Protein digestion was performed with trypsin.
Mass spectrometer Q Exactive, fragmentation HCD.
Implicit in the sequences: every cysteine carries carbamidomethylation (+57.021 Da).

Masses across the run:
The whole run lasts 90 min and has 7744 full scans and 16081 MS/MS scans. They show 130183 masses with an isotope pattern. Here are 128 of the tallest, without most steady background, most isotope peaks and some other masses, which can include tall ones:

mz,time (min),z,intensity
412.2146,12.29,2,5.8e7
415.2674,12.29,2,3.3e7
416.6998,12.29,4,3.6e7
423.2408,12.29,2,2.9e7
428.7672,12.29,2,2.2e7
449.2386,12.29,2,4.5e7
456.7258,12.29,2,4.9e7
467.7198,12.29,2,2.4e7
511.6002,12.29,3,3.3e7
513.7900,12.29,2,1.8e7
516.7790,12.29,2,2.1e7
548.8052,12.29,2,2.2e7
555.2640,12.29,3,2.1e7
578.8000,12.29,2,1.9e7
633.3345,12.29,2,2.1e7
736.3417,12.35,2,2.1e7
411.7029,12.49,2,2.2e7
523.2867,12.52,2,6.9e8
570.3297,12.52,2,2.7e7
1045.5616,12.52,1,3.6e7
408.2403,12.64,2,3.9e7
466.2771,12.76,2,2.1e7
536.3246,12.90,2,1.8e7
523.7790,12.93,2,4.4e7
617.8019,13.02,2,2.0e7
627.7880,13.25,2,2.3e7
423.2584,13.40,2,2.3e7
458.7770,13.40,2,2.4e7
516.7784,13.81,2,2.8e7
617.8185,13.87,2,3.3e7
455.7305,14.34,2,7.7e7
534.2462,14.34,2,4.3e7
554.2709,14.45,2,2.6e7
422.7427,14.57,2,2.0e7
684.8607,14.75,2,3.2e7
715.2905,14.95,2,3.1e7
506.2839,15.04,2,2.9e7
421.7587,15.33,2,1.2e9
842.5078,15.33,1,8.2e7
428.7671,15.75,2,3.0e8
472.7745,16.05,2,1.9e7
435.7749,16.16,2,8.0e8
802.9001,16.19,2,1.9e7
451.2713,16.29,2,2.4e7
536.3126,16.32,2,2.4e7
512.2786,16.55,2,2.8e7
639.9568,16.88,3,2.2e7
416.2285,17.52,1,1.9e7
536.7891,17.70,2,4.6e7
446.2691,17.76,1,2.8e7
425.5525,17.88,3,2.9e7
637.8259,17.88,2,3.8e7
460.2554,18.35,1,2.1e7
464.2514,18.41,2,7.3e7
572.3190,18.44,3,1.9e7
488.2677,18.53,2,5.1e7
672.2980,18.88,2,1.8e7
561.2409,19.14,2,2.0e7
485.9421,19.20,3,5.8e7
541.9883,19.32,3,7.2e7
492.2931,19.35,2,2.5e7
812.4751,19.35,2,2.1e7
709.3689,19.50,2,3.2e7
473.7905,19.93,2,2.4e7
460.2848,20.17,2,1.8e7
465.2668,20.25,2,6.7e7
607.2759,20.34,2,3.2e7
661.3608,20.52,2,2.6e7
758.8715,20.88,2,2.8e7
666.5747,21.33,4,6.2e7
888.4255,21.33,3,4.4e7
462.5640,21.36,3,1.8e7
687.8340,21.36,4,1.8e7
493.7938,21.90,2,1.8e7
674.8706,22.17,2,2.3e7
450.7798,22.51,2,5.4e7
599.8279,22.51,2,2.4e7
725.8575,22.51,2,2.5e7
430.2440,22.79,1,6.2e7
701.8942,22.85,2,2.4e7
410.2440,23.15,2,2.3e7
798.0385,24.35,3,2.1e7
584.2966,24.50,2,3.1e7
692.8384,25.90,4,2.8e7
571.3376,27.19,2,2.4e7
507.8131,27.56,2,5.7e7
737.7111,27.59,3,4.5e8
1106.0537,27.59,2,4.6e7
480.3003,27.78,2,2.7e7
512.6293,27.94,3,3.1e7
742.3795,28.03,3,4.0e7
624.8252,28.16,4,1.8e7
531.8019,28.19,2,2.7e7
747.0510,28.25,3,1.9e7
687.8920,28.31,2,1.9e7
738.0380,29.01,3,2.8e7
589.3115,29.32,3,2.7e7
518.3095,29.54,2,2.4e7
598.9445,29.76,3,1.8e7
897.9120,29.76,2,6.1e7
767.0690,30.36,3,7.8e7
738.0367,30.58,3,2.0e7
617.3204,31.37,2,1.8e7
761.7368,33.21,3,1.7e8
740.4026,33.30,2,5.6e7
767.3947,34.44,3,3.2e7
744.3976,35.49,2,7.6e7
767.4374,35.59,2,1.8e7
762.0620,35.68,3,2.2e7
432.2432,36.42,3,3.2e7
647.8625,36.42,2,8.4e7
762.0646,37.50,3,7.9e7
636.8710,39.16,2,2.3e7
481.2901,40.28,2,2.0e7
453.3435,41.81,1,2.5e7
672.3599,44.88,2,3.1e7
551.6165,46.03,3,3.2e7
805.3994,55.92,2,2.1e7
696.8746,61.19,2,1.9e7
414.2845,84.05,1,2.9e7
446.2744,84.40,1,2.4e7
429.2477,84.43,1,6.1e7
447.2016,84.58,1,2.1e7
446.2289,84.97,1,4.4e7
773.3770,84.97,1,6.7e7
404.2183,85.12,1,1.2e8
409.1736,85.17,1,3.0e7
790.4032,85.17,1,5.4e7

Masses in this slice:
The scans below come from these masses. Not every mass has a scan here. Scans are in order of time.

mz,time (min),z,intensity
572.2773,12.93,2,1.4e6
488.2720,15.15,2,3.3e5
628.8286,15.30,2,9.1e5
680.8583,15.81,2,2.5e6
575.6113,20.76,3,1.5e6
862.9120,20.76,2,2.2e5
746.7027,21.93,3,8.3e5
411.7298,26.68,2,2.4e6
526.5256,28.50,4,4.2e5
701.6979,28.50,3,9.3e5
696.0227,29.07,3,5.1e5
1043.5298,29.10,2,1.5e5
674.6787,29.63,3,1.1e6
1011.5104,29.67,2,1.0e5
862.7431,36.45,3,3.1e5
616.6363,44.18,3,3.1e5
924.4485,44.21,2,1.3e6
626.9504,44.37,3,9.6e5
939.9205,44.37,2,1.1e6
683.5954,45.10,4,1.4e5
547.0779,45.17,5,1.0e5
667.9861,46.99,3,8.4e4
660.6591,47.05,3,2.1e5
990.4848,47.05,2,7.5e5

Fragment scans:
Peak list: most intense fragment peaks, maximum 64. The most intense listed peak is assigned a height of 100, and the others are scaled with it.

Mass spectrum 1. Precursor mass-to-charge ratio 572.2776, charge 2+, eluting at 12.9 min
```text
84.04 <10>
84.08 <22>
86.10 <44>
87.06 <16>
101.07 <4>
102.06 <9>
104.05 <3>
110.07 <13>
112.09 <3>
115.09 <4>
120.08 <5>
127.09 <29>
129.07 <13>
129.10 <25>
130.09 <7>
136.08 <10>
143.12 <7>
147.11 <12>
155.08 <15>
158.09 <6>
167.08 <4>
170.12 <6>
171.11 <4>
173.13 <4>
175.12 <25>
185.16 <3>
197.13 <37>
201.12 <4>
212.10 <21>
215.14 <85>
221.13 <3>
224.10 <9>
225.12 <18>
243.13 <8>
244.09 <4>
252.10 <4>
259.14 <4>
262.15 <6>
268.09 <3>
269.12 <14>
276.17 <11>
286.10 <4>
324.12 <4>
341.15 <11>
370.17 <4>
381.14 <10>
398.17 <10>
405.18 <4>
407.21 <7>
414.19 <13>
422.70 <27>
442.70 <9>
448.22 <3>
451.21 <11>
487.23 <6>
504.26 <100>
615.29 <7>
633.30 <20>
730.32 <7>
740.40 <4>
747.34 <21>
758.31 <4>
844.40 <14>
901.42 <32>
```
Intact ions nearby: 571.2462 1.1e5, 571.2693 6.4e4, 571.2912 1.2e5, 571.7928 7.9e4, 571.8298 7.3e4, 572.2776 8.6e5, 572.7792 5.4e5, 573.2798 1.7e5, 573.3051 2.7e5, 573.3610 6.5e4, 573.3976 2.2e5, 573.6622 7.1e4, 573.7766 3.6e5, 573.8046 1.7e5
Ion assignments:
175.12,y1
276.17,y2
407.21,y3
504.26,y4
633.30,y5
747.34,y6
844.40,y7
422.70,y7^2
901.42,y8
451.21,y8^2
243.13,b2
158.09,y1-NH3
259.14,y2-NH3
487.23,y4-NH3
615.29,y5-H2O
730.32,y6-NH3
414.19,y7-NH3^2
442.70,y8-NH3^2
225.12,b2-H2O
102.06,a1
215.14,a2
127.09,internal GP-CO
143.12,internal IG-CO
155.08,internal GP
171.11,internal IG
212.10,internal PN
244.09,internal NE
269.12,internal GPN
341.15,internal PNE
398.17,internal GPNE
84.04,immonium E-H2O
86.10,immonium L/I
87.06,immonium N
104.05,immonium M
112.09,immonium R-NH3
Best hit: EIGPNEPMTR, probability 99%

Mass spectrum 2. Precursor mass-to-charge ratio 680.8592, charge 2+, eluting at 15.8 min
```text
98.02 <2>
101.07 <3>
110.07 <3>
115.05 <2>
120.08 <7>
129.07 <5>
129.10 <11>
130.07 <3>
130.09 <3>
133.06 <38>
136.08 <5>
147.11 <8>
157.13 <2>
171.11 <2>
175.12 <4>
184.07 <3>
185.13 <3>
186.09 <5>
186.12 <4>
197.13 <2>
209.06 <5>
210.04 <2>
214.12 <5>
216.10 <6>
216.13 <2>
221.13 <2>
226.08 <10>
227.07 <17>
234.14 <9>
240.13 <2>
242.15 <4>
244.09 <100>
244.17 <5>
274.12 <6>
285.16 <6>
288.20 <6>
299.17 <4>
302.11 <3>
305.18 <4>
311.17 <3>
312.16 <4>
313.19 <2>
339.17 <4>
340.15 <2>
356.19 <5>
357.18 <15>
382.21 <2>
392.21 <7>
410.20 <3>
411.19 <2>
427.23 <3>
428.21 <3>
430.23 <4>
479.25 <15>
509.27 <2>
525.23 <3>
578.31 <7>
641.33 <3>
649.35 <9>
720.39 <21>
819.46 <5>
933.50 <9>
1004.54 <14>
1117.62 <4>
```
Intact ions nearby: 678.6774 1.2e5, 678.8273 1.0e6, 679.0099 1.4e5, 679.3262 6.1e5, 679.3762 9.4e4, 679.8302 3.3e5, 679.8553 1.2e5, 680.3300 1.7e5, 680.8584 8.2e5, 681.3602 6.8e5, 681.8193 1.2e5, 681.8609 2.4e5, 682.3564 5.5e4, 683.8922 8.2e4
Ion assignments:
147.11,y1
234.14,y2
305.18,y3
392.21,y4
479.25,y5
578.31,y6
649.35,y7
720.39,y8
819.46,y9
933.50,y10
1004.54,y11
1117.62,y12
244.09,b2
357.18,b3
428.21,b4
641.33,b6
129.10,y1-H2O
130.09,y1-NH3
216.13,y2-H2O
226.08,b2-H2O
227.07,b2-NH3
339.17,b3-H2O
340.15,b3-NH3
410.20,b4-H2O
411.19,b4-NH3
525.23,b5-NH3
216.10,a2
157.13,internal IA-CO
171.11,internal VA
185.13,internal IA
186.09,internal AN
186.12,internal NV-CO
214.12,internal NV
242.15,internal QI
285.16,internal ANV
299.17,internal IAN
313.19,internal QIA
356.19,internal ANVA
427.23,internal QIAN
101.07,immonium Q
Best hit: DQIANVAAVSSASK, probability 99%

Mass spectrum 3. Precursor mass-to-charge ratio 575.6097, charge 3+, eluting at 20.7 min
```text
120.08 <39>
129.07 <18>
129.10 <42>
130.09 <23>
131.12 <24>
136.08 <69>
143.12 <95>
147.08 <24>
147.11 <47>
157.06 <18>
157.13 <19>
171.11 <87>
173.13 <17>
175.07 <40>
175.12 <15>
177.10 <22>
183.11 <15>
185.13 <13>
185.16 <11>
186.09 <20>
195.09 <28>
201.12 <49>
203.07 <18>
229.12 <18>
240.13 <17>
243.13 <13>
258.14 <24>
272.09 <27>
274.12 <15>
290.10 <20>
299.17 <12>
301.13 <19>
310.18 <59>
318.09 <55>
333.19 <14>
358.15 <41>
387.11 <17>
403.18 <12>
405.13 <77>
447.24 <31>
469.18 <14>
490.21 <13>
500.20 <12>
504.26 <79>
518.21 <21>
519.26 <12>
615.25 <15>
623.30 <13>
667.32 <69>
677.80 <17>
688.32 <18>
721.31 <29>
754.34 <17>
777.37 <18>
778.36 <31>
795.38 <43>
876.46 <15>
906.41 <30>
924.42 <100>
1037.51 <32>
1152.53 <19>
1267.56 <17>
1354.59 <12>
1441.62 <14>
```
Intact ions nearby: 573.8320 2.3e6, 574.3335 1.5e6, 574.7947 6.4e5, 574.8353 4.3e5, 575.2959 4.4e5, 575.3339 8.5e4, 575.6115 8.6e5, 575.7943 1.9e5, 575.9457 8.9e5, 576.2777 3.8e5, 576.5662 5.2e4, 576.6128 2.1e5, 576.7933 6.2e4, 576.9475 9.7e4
Ion assignments:
147.11,y1
310.18,y2
447.24,y3
504.26,y4
667.32,y5
795.38,y6
924.42,y7
1037.51,y8
519.26,y8^2
1152.53,y9
1267.56,y10
1354.59,y11
677.80,y11^2
1441.62,y12
721.31,y12^2
171.11,b2
688.32,b7
129.10,y1-H2O
130.09,y1-NH3
147.08,y2-NH3^2
778.36,y6-NH3
906.41,y7-H2O
143.12,a2
157.06,internal SS-H2O
173.13,internal LS-CO
175.07,internal SS
183.11,internal LS-H2O
195.09,internal GH
201.12,internal LS
203.07,internal SD
229.12,internal DI
240.13,internal GLS-H2O
243.13,internal IE
258.14,internal GLS
272.09,internal SSD-H2O
290.10,internal SSD
301.13,internal HY
318.09,internal SDD
358.15,internal YGH
403.18,internal LSSD
405.13,internal SSDD
136.08,immonium Y
Best hit: LGLSSDDIEQYGHYK, probability 99%

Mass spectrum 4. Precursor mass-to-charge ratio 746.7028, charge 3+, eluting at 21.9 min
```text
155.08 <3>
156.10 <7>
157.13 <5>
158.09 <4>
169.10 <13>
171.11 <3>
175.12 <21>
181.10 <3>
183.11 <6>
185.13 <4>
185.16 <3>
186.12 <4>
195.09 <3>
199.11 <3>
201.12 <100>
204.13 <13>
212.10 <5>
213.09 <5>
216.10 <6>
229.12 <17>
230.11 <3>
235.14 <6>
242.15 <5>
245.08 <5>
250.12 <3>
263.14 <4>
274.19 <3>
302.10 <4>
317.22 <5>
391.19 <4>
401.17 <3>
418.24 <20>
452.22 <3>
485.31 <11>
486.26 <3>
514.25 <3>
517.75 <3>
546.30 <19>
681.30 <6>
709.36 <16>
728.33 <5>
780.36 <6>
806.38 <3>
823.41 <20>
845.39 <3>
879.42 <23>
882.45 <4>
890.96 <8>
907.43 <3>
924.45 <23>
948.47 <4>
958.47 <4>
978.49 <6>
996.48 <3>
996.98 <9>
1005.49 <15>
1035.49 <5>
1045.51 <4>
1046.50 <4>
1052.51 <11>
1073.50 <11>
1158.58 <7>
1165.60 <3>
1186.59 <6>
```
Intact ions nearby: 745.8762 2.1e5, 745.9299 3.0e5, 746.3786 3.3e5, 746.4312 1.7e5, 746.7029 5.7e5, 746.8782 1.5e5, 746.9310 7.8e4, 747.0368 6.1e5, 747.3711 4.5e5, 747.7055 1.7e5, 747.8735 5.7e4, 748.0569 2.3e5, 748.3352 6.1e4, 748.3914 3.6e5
Ion assignments:
175.12,y1
274.19,y2
418.24,y4
546.30,y5
709.36,y6
823.41,y7
924.45,y8
1052.51,y9
1165.60,y10
890.96,y15^2
948.47,y16^2
1005.49,y17^2
229.12,b2
728.33,b6
1073.50,b9
1186.59,b10
158.09,y1-NH3
806.38,y7-NH3
907.43,y8-NH3
1035.49,y9-NH3
517.75,y9-H2O^2
882.45,y15-NH3^2
996.48,y17-H2O^2
996.98,y17-NH3^2
201.12,a2
1045.51,a9
1158.58,a10
171.11,internal PT-CO
181.10,internal PT-H2O
199.11,internal PT
212.10,internal QT-H2O
216.10,internal TN
230.11,internal QT
242.15,internal LQ
Best hit: DINDNRPTFLQTNYQGSVR, probability 99%

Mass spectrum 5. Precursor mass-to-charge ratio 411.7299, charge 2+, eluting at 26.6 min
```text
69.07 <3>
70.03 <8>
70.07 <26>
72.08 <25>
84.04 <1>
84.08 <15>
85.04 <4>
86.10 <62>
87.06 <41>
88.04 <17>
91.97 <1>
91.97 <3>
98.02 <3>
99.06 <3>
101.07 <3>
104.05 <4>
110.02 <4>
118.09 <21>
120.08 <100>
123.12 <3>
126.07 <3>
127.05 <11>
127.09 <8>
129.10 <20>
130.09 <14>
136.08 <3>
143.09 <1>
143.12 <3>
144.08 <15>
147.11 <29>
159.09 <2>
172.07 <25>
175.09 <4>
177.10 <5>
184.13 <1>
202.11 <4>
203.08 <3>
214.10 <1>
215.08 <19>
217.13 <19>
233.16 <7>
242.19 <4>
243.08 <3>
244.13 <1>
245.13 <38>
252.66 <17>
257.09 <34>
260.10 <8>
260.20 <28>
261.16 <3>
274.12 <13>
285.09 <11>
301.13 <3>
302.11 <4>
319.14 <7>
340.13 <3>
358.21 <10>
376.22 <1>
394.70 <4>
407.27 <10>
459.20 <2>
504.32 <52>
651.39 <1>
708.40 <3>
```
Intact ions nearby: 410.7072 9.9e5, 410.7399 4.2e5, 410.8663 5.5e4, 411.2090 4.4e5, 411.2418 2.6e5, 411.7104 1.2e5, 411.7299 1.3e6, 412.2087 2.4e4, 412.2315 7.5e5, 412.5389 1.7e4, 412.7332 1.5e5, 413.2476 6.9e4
Ion assignments:
147.11,y1
260.20,y2
407.27,y3
504.32,y4
252.66,y4^2
651.39,y5
708.40,y6
172.07,b2
319.14,b3
129.10,y1-H2O
130.09,y1-NH3
242.19,y2-H2O
301.13,b3-H2O
302.11,b3-NH3
87.06,a1
144.08,a2
217.13,internal FP-CO
245.13,internal FP
358.21,internal PFL
70.07,immonium P
84.08,immonium K-NH3
86.10,immonium L/I
120.08,immonium F
Best hit: NGFPFLK, probability 99%

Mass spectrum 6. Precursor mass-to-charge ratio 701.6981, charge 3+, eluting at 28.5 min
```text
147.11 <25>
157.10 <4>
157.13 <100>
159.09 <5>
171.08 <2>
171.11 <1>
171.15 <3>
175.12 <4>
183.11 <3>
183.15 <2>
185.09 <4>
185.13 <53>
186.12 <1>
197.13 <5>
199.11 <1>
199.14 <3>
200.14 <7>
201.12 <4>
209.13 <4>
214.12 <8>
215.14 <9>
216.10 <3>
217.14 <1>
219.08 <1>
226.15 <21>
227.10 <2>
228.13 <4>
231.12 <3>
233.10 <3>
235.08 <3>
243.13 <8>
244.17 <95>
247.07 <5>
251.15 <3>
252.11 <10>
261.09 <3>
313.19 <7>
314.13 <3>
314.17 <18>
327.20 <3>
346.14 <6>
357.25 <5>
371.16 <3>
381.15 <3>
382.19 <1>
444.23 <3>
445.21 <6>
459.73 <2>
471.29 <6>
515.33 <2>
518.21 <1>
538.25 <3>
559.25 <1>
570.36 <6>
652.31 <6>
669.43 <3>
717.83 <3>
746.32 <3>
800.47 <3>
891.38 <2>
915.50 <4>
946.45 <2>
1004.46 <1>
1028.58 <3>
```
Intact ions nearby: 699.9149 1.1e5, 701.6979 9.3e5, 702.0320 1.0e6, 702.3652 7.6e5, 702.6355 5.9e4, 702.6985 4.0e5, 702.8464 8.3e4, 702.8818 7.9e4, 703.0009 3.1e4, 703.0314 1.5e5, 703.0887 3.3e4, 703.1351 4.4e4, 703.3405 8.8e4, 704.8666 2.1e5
Ion assignments:
147.11,y1
244.17,y2
357.25,y3
471.29,y4
570.36,y5
669.43,y6
800.47,y7
915.50,y8
1028.58,y9
185.13,b2
314.17,b3
445.21,b4
946.45,b8
538.25,b9^2
652.31,b11^2
717.83,b12^2
226.15,y2-H2O
157.13,a2
171.15,internal VV-CO
186.12,internal VN-CO
199.14,internal VV
200.14,internal NI-CO
214.12,internal VN
215.14,internal LE-CO
219.08,internal DM-CO
228.13,internal NI
231.12,internal MV
233.10,internal EM-CO
243.13,internal LE
247.07,internal DM
251.15,internal LH
252.11,internal HN
261.09,internal EM
313.19,internal VVN
327.20,internal VNI
346.14,internal DMV
381.15,internal NHE
382.19,internal MLH
444.23,internal MVVN
518.21,internal HNHE
Best hit: ALEMLHNHEIDMVVNIPK, probability 99%

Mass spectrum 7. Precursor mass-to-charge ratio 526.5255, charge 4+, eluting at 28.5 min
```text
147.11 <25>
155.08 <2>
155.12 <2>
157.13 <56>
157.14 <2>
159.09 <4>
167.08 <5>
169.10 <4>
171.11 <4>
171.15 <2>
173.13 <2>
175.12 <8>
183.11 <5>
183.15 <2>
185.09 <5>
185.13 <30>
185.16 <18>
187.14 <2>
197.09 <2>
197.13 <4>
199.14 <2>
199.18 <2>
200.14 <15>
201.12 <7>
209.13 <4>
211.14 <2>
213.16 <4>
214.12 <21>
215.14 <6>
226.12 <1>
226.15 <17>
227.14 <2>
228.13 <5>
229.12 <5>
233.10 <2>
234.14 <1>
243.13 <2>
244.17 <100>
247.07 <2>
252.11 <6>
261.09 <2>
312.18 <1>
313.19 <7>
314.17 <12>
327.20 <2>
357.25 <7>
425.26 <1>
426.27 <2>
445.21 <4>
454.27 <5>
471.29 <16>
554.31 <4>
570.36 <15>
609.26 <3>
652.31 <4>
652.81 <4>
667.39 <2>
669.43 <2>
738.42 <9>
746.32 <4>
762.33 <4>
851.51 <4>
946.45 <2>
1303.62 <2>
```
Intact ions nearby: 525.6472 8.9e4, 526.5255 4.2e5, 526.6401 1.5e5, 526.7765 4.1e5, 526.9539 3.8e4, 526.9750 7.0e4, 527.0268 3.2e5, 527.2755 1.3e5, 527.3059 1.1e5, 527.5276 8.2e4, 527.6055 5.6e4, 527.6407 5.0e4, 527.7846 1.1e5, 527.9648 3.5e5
The same neutral mass as scan 6, at another charge and at about the same time. Shared peaks include scan 6's b8, b11^2, y1, y2, y3, y4, y5 and y6.
Ion assignments:
147.11,y1
244.17,y2
357.25,y3
471.29,y4
570.36,y5
669.43,y6
185.13,b2
314.17,b3
445.21,b4
946.45,b8
652.31,b11^2
226.15,y2-H2O
227.14,y2-NH3
454.27,y4-NH3
157.13,a2
171.15,internal VV-CO
183.15,internal IP-CO
199.14,internal VV
200.14,internal NI-CO
201.12,internal ID-CO
211.14,internal IP
214.12,internal VN
215.14,internal LE-CO
228.13,internal NI
229.12,internal ID
233.10,internal EM-CO
243.13,internal LE
247.07,internal DM
252.11,internal HN
261.09,internal EM
313.19,internal VVN
327.20,internal VNI
426.27,internal VVNI
652.81,b11^2 13C
Best hit: ALEMLHNHEIDMVVNIPK, probability 99%

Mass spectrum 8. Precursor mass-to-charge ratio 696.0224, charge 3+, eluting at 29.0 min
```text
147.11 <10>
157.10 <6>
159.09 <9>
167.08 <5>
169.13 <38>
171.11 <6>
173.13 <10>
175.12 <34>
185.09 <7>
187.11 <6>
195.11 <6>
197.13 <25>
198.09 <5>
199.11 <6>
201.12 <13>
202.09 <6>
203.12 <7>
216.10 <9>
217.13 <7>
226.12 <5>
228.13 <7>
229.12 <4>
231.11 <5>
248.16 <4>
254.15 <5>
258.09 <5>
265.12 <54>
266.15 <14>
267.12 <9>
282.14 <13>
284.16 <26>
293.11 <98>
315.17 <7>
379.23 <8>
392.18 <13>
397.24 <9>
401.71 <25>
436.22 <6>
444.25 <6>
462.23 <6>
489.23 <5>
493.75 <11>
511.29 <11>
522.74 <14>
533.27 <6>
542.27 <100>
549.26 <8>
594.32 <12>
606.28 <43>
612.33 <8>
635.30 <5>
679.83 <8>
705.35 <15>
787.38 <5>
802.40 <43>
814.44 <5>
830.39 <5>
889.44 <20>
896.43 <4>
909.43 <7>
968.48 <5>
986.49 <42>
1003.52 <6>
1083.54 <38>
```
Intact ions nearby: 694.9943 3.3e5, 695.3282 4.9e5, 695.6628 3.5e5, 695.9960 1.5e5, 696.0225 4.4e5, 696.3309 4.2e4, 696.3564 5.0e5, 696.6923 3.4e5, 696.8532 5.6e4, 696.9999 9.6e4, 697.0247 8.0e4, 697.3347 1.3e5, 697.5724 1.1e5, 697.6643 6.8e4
Ion assignments:
175.12,y1
462.23,y4
549.26,y5
606.28,y6
705.35,y7
802.40,y8
401.71,y8^2
889.44,y9
986.49,y10
493.75,y10^2
1083.54,y11
542.27,y11^2
293.11,b2
392.18,b3
489.23,b4
436.22,y9-H2O^2
968.48,y10-H2O
533.27,y11-H2O^2
265.12,a2
157.10,internal VG
167.08,internal PS-H2O
169.13,internal VP-CO
171.11,internal TP-CO
173.13,internal SL-CO
185.09,internal PS
187.11,internal VS
195.11,internal PP
197.13,internal VP
198.09,internal NT-H2O
199.11,internal TP
201.12,internal SL
216.10,internal NT
228.13,internal LN
229.12,internal EV
254.15,internal PVG
266.15,internal PVS-H2O
282.14,internal PPS
284.16,internal PVS
315.17,internal SLN
397.24,internal PVSL
511.29,internal PVSLN
612.33,internal PVSLNT
Best hit: YEVPVSLNTPPSPVGSTADR, probability 99%

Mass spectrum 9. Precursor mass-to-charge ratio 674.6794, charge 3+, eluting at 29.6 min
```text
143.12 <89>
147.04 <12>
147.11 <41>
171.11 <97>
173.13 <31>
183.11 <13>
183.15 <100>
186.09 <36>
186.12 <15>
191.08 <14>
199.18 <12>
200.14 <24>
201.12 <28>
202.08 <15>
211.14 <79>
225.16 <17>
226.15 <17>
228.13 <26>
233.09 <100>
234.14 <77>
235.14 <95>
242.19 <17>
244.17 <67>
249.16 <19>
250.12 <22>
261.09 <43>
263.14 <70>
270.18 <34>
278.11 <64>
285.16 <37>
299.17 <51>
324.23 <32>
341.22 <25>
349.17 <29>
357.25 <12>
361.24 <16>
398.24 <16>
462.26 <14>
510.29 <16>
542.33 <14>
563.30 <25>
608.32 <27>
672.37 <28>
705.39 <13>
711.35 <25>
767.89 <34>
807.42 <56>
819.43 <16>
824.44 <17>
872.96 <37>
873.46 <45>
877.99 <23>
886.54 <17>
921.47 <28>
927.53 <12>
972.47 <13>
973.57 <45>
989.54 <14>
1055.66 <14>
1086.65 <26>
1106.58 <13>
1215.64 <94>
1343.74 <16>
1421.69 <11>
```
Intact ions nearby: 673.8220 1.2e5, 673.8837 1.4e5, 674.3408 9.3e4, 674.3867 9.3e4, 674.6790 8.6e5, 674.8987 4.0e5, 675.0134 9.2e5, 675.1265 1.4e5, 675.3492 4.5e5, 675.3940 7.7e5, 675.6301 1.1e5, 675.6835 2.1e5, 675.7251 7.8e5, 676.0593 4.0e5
Ion assignments:
147.11,y1
234.14,y2
349.17,y3
462.26,y4
563.30,y5
807.42,y7
921.47,y8
1106.58,y10
1421.69,y13
711.35,y13^2
767.89,y14^2
824.44,y15^2
872.96,y16^2
278.11,b2
672.37,b6
261.09,b2-NH3
250.12,a2
324.23,internal PLL
510.29,internal PLLAD
873.46,y16^2 13C
Best hit: YNPLLADEGKNPFTLDSK, probability 99%

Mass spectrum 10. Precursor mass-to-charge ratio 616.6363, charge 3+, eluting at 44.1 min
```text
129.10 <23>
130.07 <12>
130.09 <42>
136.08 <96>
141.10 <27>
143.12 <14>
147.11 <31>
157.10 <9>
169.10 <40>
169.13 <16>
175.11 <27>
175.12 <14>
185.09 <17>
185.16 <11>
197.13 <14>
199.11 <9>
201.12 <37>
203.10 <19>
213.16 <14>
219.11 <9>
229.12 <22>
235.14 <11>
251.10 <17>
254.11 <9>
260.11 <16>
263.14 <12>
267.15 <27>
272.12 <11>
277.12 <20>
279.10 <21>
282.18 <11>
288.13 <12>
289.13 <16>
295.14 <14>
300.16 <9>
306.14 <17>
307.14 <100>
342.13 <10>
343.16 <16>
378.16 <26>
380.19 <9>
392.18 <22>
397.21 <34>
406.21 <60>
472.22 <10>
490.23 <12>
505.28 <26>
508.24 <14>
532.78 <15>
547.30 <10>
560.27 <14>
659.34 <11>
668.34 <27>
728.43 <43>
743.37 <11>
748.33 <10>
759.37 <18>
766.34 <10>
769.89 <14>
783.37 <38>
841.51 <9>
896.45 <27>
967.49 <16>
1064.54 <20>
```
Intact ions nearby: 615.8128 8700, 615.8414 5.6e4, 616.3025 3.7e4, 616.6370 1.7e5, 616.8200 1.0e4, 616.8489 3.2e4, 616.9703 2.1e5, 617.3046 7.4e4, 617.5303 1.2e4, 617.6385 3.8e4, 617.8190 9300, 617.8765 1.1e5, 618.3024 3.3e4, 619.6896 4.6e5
Ion assignments:
147.11,y1
307.14,y2
406.21,y3
505.28,y4
668.34,y5
783.37,y6
896.45,y7
967.49,y8
1064.54,y9
532.78,y9^2
203.10,b2
508.24,b5
129.10,y1-H2O
130.09,y1-NH3
289.13,y2-H2O
185.09,b2-H2O
272.12,b3-H2O
343.16,b4-H2O
490.23,b5-H2O
766.34,b7-H2O
175.11,a2
141.10,internal PA-CO
169.10,internal PA
201.12,internal LD-CO
219.11,internal AF
229.12,internal LD
235.14,internal YV-CO
251.10,internal DY-CO
260.11,internal VC
263.14,internal YV
267.15,internal FF-CO
277.12,internal FE
279.10,internal DY
282.18,internal PAL
288.13,internal SAF-H2O
295.14,internal FF
300.16,internal ALD
306.14,internal SAF
378.16,internal DYV
392.18,internal LDY
397.21,internal PALD
560.27,internal PALDY
659.34,internal PALDYV
136.08,immonium Y
Best hit: TTSAFFEPALDYVVCK, probability 99%

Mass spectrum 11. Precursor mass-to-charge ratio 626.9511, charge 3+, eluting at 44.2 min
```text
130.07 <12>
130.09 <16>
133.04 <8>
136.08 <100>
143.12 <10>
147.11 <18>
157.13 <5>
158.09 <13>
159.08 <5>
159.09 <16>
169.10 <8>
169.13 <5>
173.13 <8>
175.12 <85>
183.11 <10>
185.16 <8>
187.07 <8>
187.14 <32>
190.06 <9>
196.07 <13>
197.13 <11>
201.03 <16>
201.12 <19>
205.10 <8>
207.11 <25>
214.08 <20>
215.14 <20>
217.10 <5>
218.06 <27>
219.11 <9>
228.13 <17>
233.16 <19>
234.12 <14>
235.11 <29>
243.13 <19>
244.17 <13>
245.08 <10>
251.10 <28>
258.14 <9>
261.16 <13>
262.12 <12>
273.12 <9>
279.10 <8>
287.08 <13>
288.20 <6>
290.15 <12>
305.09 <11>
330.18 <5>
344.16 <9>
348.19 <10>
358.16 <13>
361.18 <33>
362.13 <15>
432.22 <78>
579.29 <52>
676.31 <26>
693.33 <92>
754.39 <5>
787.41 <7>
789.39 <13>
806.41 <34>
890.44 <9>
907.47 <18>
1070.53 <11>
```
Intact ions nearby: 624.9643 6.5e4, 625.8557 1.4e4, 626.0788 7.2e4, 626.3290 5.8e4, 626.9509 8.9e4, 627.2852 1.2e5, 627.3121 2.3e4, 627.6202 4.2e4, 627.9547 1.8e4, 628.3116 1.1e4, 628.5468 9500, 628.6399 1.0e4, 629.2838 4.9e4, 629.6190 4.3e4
Ion assignments:
175.12,y1
290.15,y2
361.18,y3
432.22,y4
579.29,y5
693.33,y6
806.41,y7
907.47,y8
1070.53,y9
218.06,b2
305.09,b3
158.09,y1-NH3
273.12,y2-NH3
344.16,y3-NH3
676.31,y6-NH3
789.39,y7-NH3
890.44,y8-NH3
287.08,b3-H2O
190.06,a2
159.08,internal AD-CO
187.07,internal AD
187.14,internal TL-CO
197.13,internal TL-H2O
207.11,internal SF-CO
215.14,internal TL
217.10,internal SF-H2O
219.11,internal FA
228.13,internal LN
233.16,internal FL-CO
234.12,internal NF-CO
235.11,internal SF
243.13,internal LE
245.08,internal ED
251.10,internal DY-CO
261.16,internal FL
262.12,internal NF
279.10,internal DY
330.18,internal SFL-H2O
348.19,internal SFL
358.16,internal LED
133.04,immonium C(cam)
136.08,immonium Y
Best hit: GCSFLEDYTLNFAADR, probability 99%

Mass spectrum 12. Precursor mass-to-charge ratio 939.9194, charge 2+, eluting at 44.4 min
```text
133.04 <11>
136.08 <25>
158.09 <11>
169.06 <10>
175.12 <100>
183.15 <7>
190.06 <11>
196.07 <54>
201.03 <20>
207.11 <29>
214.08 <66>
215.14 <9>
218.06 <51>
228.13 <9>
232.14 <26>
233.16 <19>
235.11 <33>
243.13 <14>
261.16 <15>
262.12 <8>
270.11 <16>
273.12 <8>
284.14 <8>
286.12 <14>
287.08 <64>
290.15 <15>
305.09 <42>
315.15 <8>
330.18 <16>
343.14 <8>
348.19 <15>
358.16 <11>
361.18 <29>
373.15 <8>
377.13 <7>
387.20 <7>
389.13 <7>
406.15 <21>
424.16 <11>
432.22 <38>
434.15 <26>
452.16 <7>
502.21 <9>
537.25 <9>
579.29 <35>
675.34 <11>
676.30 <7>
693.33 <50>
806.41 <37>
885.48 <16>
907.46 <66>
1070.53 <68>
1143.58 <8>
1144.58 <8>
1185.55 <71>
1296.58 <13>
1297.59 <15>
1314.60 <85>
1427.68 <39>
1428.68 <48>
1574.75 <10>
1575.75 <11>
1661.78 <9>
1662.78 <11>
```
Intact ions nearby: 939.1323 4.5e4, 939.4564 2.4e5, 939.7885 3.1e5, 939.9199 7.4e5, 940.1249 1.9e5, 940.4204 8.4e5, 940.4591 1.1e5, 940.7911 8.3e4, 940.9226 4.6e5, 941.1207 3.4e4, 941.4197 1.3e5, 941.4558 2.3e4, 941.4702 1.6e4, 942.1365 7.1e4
The same neutral mass as scan 11, at another charge and at about the same time. The peaks in common include that scan's y2, y3, y4, y5, y6, y7, y8 and y9.
Ion assignments:
175.12,y1
290.15,y2
361.18,y3
432.22,y4
579.29,y5
693.33,y6
806.41,y7
907.46,y8
1070.53,y9
1185.55,y10
1314.60,y11
1427.68,y12
1574.75,y13
1661.78,y14
218.06,b2
305.09,b3
452.16,b4
158.09,y1-NH3
273.12,y2-NH3
676.30,y6-NH3
1296.58,y11-H2O
287.08,b3-H2O
434.15,b4-H2O
190.06,a2
424.16,a4
207.11,internal SF-CO
215.14,internal TL
228.13,internal LN
233.16,internal FL-CO
235.11,internal SF
243.13,internal LE
261.16,internal FL
262.12,internal NF
330.18,internal SFL-H2O
348.19,internal SFL
358.16,internal LED
133.04,immonium C(cam)
136.08,immonium Y
1297.59,y11-H2O 13C
1428.68,y12 13C
1575.75,y13 13C
1662.78,y14 13C
Best hit: GCSFLEDYTLNFAADR, probability 99%

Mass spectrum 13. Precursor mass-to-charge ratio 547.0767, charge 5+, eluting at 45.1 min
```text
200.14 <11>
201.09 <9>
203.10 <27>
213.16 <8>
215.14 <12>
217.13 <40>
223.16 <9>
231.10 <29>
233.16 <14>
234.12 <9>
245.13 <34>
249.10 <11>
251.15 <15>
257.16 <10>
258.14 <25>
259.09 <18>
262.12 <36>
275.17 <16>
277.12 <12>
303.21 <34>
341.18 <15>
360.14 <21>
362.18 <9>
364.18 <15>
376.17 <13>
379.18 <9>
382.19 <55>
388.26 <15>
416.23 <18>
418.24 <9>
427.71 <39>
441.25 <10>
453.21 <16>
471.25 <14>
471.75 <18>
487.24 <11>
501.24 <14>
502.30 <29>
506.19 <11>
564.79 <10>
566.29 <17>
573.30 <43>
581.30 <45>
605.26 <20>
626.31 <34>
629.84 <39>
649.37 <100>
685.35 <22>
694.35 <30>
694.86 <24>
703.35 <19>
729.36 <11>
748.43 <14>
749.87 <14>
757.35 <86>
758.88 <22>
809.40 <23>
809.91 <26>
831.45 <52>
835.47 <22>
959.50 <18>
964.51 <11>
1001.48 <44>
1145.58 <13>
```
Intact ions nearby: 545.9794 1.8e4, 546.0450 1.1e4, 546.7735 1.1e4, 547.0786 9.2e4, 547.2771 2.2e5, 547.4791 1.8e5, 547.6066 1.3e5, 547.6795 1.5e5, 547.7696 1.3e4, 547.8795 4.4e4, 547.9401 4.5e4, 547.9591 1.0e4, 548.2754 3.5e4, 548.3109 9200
Ion assignments:
303.21,y2
418.24,y3
581.30,y4
831.45,y6
416.23,y6^2
959.50,y7
1145.58,y8
573.30,y8^2
629.84,y9^2
758.88,y11^2
809.40,y12^2
245.13,b2
382.19,b3
626.31,b5
757.35,b6
379.18,b6^2
427.71,b7^2
1001.48,b8
501.24,b8^2
471.25,y7-H2O^2
564.79,y8-NH3^2
685.35,y10-H2O^2
749.87,y11-H2O^2
364.18,b3-H2O
729.36,a6
203.10,internal TE-CO
215.14,internal IT
223.16,internal LH-CO
231.10,internal TE
251.15,internal LH
259.09,internal EE
360.14,internal TEE
376.17,internal PFM
809.91,y12^2 13C
Best hit: MLHPFMPFITEELWQHIYDRK, probability 99%

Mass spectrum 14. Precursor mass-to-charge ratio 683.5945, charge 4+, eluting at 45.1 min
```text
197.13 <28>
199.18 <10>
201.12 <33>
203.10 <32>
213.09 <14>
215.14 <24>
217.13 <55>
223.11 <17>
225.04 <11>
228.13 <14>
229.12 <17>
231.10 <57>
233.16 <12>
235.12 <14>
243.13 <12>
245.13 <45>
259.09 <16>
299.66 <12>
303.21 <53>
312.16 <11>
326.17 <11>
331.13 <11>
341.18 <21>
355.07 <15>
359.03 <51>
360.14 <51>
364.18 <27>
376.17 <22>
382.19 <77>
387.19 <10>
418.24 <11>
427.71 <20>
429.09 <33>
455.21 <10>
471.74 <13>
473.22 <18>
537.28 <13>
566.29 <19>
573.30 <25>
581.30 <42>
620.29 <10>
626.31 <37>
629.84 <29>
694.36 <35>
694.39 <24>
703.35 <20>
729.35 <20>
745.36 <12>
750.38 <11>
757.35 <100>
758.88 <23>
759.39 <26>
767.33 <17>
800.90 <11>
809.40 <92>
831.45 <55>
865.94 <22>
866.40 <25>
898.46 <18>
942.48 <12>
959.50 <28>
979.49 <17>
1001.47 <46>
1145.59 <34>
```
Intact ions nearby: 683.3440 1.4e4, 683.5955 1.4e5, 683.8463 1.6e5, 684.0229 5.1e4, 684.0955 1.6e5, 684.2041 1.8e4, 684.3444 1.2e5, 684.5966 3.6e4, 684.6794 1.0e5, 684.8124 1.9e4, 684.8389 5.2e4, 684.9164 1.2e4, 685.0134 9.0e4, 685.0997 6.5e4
Same neutral mass as scan 13, at another charge and at about the same time. The peaks in common include scan 13's y4, y6, y7, y8, y8^2, y9^2, y11^2 and y12^2.
Ion assignments:
303.21,y2
418.24,y3
581.30,y4
694.39,y5
831.45,y6
959.50,y7
1145.59,y8
573.30,y8^2
629.84,y9^2
694.36,y10^2
758.88,y11^2
809.40,y12^2
865.94,y13^2
245.13,b2
382.19,b3
626.31,b5
757.35,b6
427.71,b7^2
1001.47,b8
942.48,y7-NH3
471.74,y7-NH3^2
800.90,y12-NH3^2
979.49,y15-NH3^2
364.18,b3-H2O
729.35,a6
197.13,internal IT-H2O
203.10,internal TE-CO
213.09,internal TE-H2O
215.14,internal IT
231.10,internal TE
235.12,internal HP
243.13,internal EL
259.09,internal EE
360.14,internal TEE
376.17,internal PFM
473.22,internal PFMP
620.29,internal PFMPF
759.39,y11^2 13C
Best hit: MLHPFMPFITEELWQHIYDRK, probability 99%

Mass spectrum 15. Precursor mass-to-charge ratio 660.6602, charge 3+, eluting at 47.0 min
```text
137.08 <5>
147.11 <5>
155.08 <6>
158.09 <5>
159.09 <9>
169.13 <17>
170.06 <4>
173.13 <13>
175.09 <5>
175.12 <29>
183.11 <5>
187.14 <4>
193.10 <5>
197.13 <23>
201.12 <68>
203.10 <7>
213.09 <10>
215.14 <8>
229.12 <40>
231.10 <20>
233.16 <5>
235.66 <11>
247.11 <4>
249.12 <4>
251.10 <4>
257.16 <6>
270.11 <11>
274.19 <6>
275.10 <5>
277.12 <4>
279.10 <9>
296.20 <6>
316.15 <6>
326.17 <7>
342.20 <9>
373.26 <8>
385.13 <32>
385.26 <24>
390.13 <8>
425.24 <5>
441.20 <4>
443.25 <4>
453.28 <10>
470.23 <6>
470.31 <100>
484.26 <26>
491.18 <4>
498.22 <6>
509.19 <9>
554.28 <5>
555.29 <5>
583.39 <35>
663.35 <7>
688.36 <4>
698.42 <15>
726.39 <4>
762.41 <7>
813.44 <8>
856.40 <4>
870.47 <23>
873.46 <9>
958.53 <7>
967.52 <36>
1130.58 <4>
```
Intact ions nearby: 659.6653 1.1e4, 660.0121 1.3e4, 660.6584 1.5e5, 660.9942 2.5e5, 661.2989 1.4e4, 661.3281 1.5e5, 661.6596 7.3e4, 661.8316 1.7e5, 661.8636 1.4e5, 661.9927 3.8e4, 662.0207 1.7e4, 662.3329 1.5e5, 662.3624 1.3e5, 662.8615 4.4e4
Ion assignments:
175.12,y1
274.19,y2
373.26,y3
470.31,y4
235.66,y4^2
583.39,y5
698.42,y6
813.44,y7
870.47,y8
967.52,y9
484.26,y9^2
1130.58,y10
229.12,b2
342.20,b3
443.25,b4
158.09,y1-NH3
257.16,y2-NH3
453.28,y4-NH3
425.24,b4-H2O
554.28,b5-H2O
201.12,a2
155.08,internal PG
169.13,internal PV-CO
187.14,internal LT-CO
197.13,internal PV
203.10,internal TE-CO
213.09,internal TE-H2O
215.14,internal LT
231.10,internal TE
251.10,internal YD-CO
270.11,internal PGD
279.10,internal YD
296.20,internal PVV
326.17,internal DIP
385.13,internal PGDD
441.20,internal DDIP
498.22,internal PGDDI
509.19,internal TEYD
Best hit: DLLTEYDYPGDDIPVVR, probability 99%

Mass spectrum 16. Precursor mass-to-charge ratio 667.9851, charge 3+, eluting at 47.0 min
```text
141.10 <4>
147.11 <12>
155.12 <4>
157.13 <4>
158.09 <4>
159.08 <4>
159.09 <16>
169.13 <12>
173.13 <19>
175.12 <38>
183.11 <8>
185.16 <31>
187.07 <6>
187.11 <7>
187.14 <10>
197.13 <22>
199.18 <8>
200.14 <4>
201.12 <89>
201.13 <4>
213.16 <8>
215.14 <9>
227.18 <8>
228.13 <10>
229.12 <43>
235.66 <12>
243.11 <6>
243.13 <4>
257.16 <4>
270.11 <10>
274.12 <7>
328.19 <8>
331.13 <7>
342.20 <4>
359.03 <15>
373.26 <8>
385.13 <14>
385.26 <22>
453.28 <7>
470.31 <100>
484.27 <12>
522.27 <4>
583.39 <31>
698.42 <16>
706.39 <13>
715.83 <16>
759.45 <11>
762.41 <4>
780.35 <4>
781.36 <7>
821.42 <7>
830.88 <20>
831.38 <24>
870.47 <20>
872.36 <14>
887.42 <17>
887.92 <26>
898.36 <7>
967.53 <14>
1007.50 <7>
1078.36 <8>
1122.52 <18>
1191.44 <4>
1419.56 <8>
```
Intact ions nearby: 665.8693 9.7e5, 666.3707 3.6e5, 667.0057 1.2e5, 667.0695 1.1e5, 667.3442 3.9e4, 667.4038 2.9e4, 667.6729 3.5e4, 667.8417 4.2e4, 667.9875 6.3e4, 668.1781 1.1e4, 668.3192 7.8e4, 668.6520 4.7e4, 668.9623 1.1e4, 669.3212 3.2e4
Against scan 15, the neutral mass is about 21.97 Da heavier. The peaks in common include scan 15's y3, y4, y4^2, y5, y6, y8, y9 and y9^2.
Ion assignments:
175.12,y1
373.26,y3
470.31,y4
235.66,y4^2
583.39,y5
698.42,y6
870.47,y8
967.53,y9
484.27,y9^2
715.83,y12^2
780.35,y13^2
830.88,y14^2
887.42,y15^2
229.12,b2
342.20,b3
872.36,b7
1419.56,b12
158.09,y1-NH3
257.16,y2-NH3
453.28,y4-NH3
201.12,a2
169.13,internal PV-CO
187.14,internal LT-CO
197.13,internal PV
199.18,internal LL-CO
215.14,internal LT
227.18,internal LL
270.11,internal PGD
385.13,internal PGDD
831.38,y14^2 13C
887.92,y15^2 13C
Best hit: DLLTEYDYPGDDIPVVR plus a sodium ion in place of a proton (+21.982 Da), site not determined, probability 90%

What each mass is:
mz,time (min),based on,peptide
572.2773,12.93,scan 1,EIGPNEPMTR
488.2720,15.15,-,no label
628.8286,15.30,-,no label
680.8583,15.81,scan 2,DQIANVAAVSSASK
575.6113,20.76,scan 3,LGLSSDDIEQYGHYK
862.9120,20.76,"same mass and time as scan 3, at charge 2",LGLSSDDIEQYGHYK
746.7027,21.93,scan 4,DINDNRPTFLQTNYQGSVR
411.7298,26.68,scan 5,NGFPFLK
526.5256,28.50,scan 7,ALEMLHNHEIDMVVNIPK
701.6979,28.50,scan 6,ALEMLHNHEIDMVVNIPK
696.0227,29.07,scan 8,YEVPVSLNTPPSPVGSTADR
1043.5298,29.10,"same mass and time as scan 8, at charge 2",YEVPVSLNTPPSPVGSTADR
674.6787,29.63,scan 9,YNPLLADEGKNPFTLDSK
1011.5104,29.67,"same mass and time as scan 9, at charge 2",YNPLLADEGKNPFTLDSK
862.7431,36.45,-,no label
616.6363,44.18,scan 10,TTSAFFEPALDYVVCK
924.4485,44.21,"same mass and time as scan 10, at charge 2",TTSAFFEPALDYVVCK
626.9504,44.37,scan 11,GCSFLEDYTLNFAADR
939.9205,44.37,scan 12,GCSFLEDYTLNFAADR
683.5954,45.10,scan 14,MLHPFMPFITEELWQHIYDRK
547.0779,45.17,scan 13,MLHPFMPFITEELWQHIYDRK
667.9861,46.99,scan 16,DLLTEYDYPGDDIPVVR + a sodium ion in place of a proton (+21.982 Da) (site open)
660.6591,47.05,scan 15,DLLTEYDYPGDDIPVVR
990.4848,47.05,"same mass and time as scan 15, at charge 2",DLLTEYDYPGDDIPVVR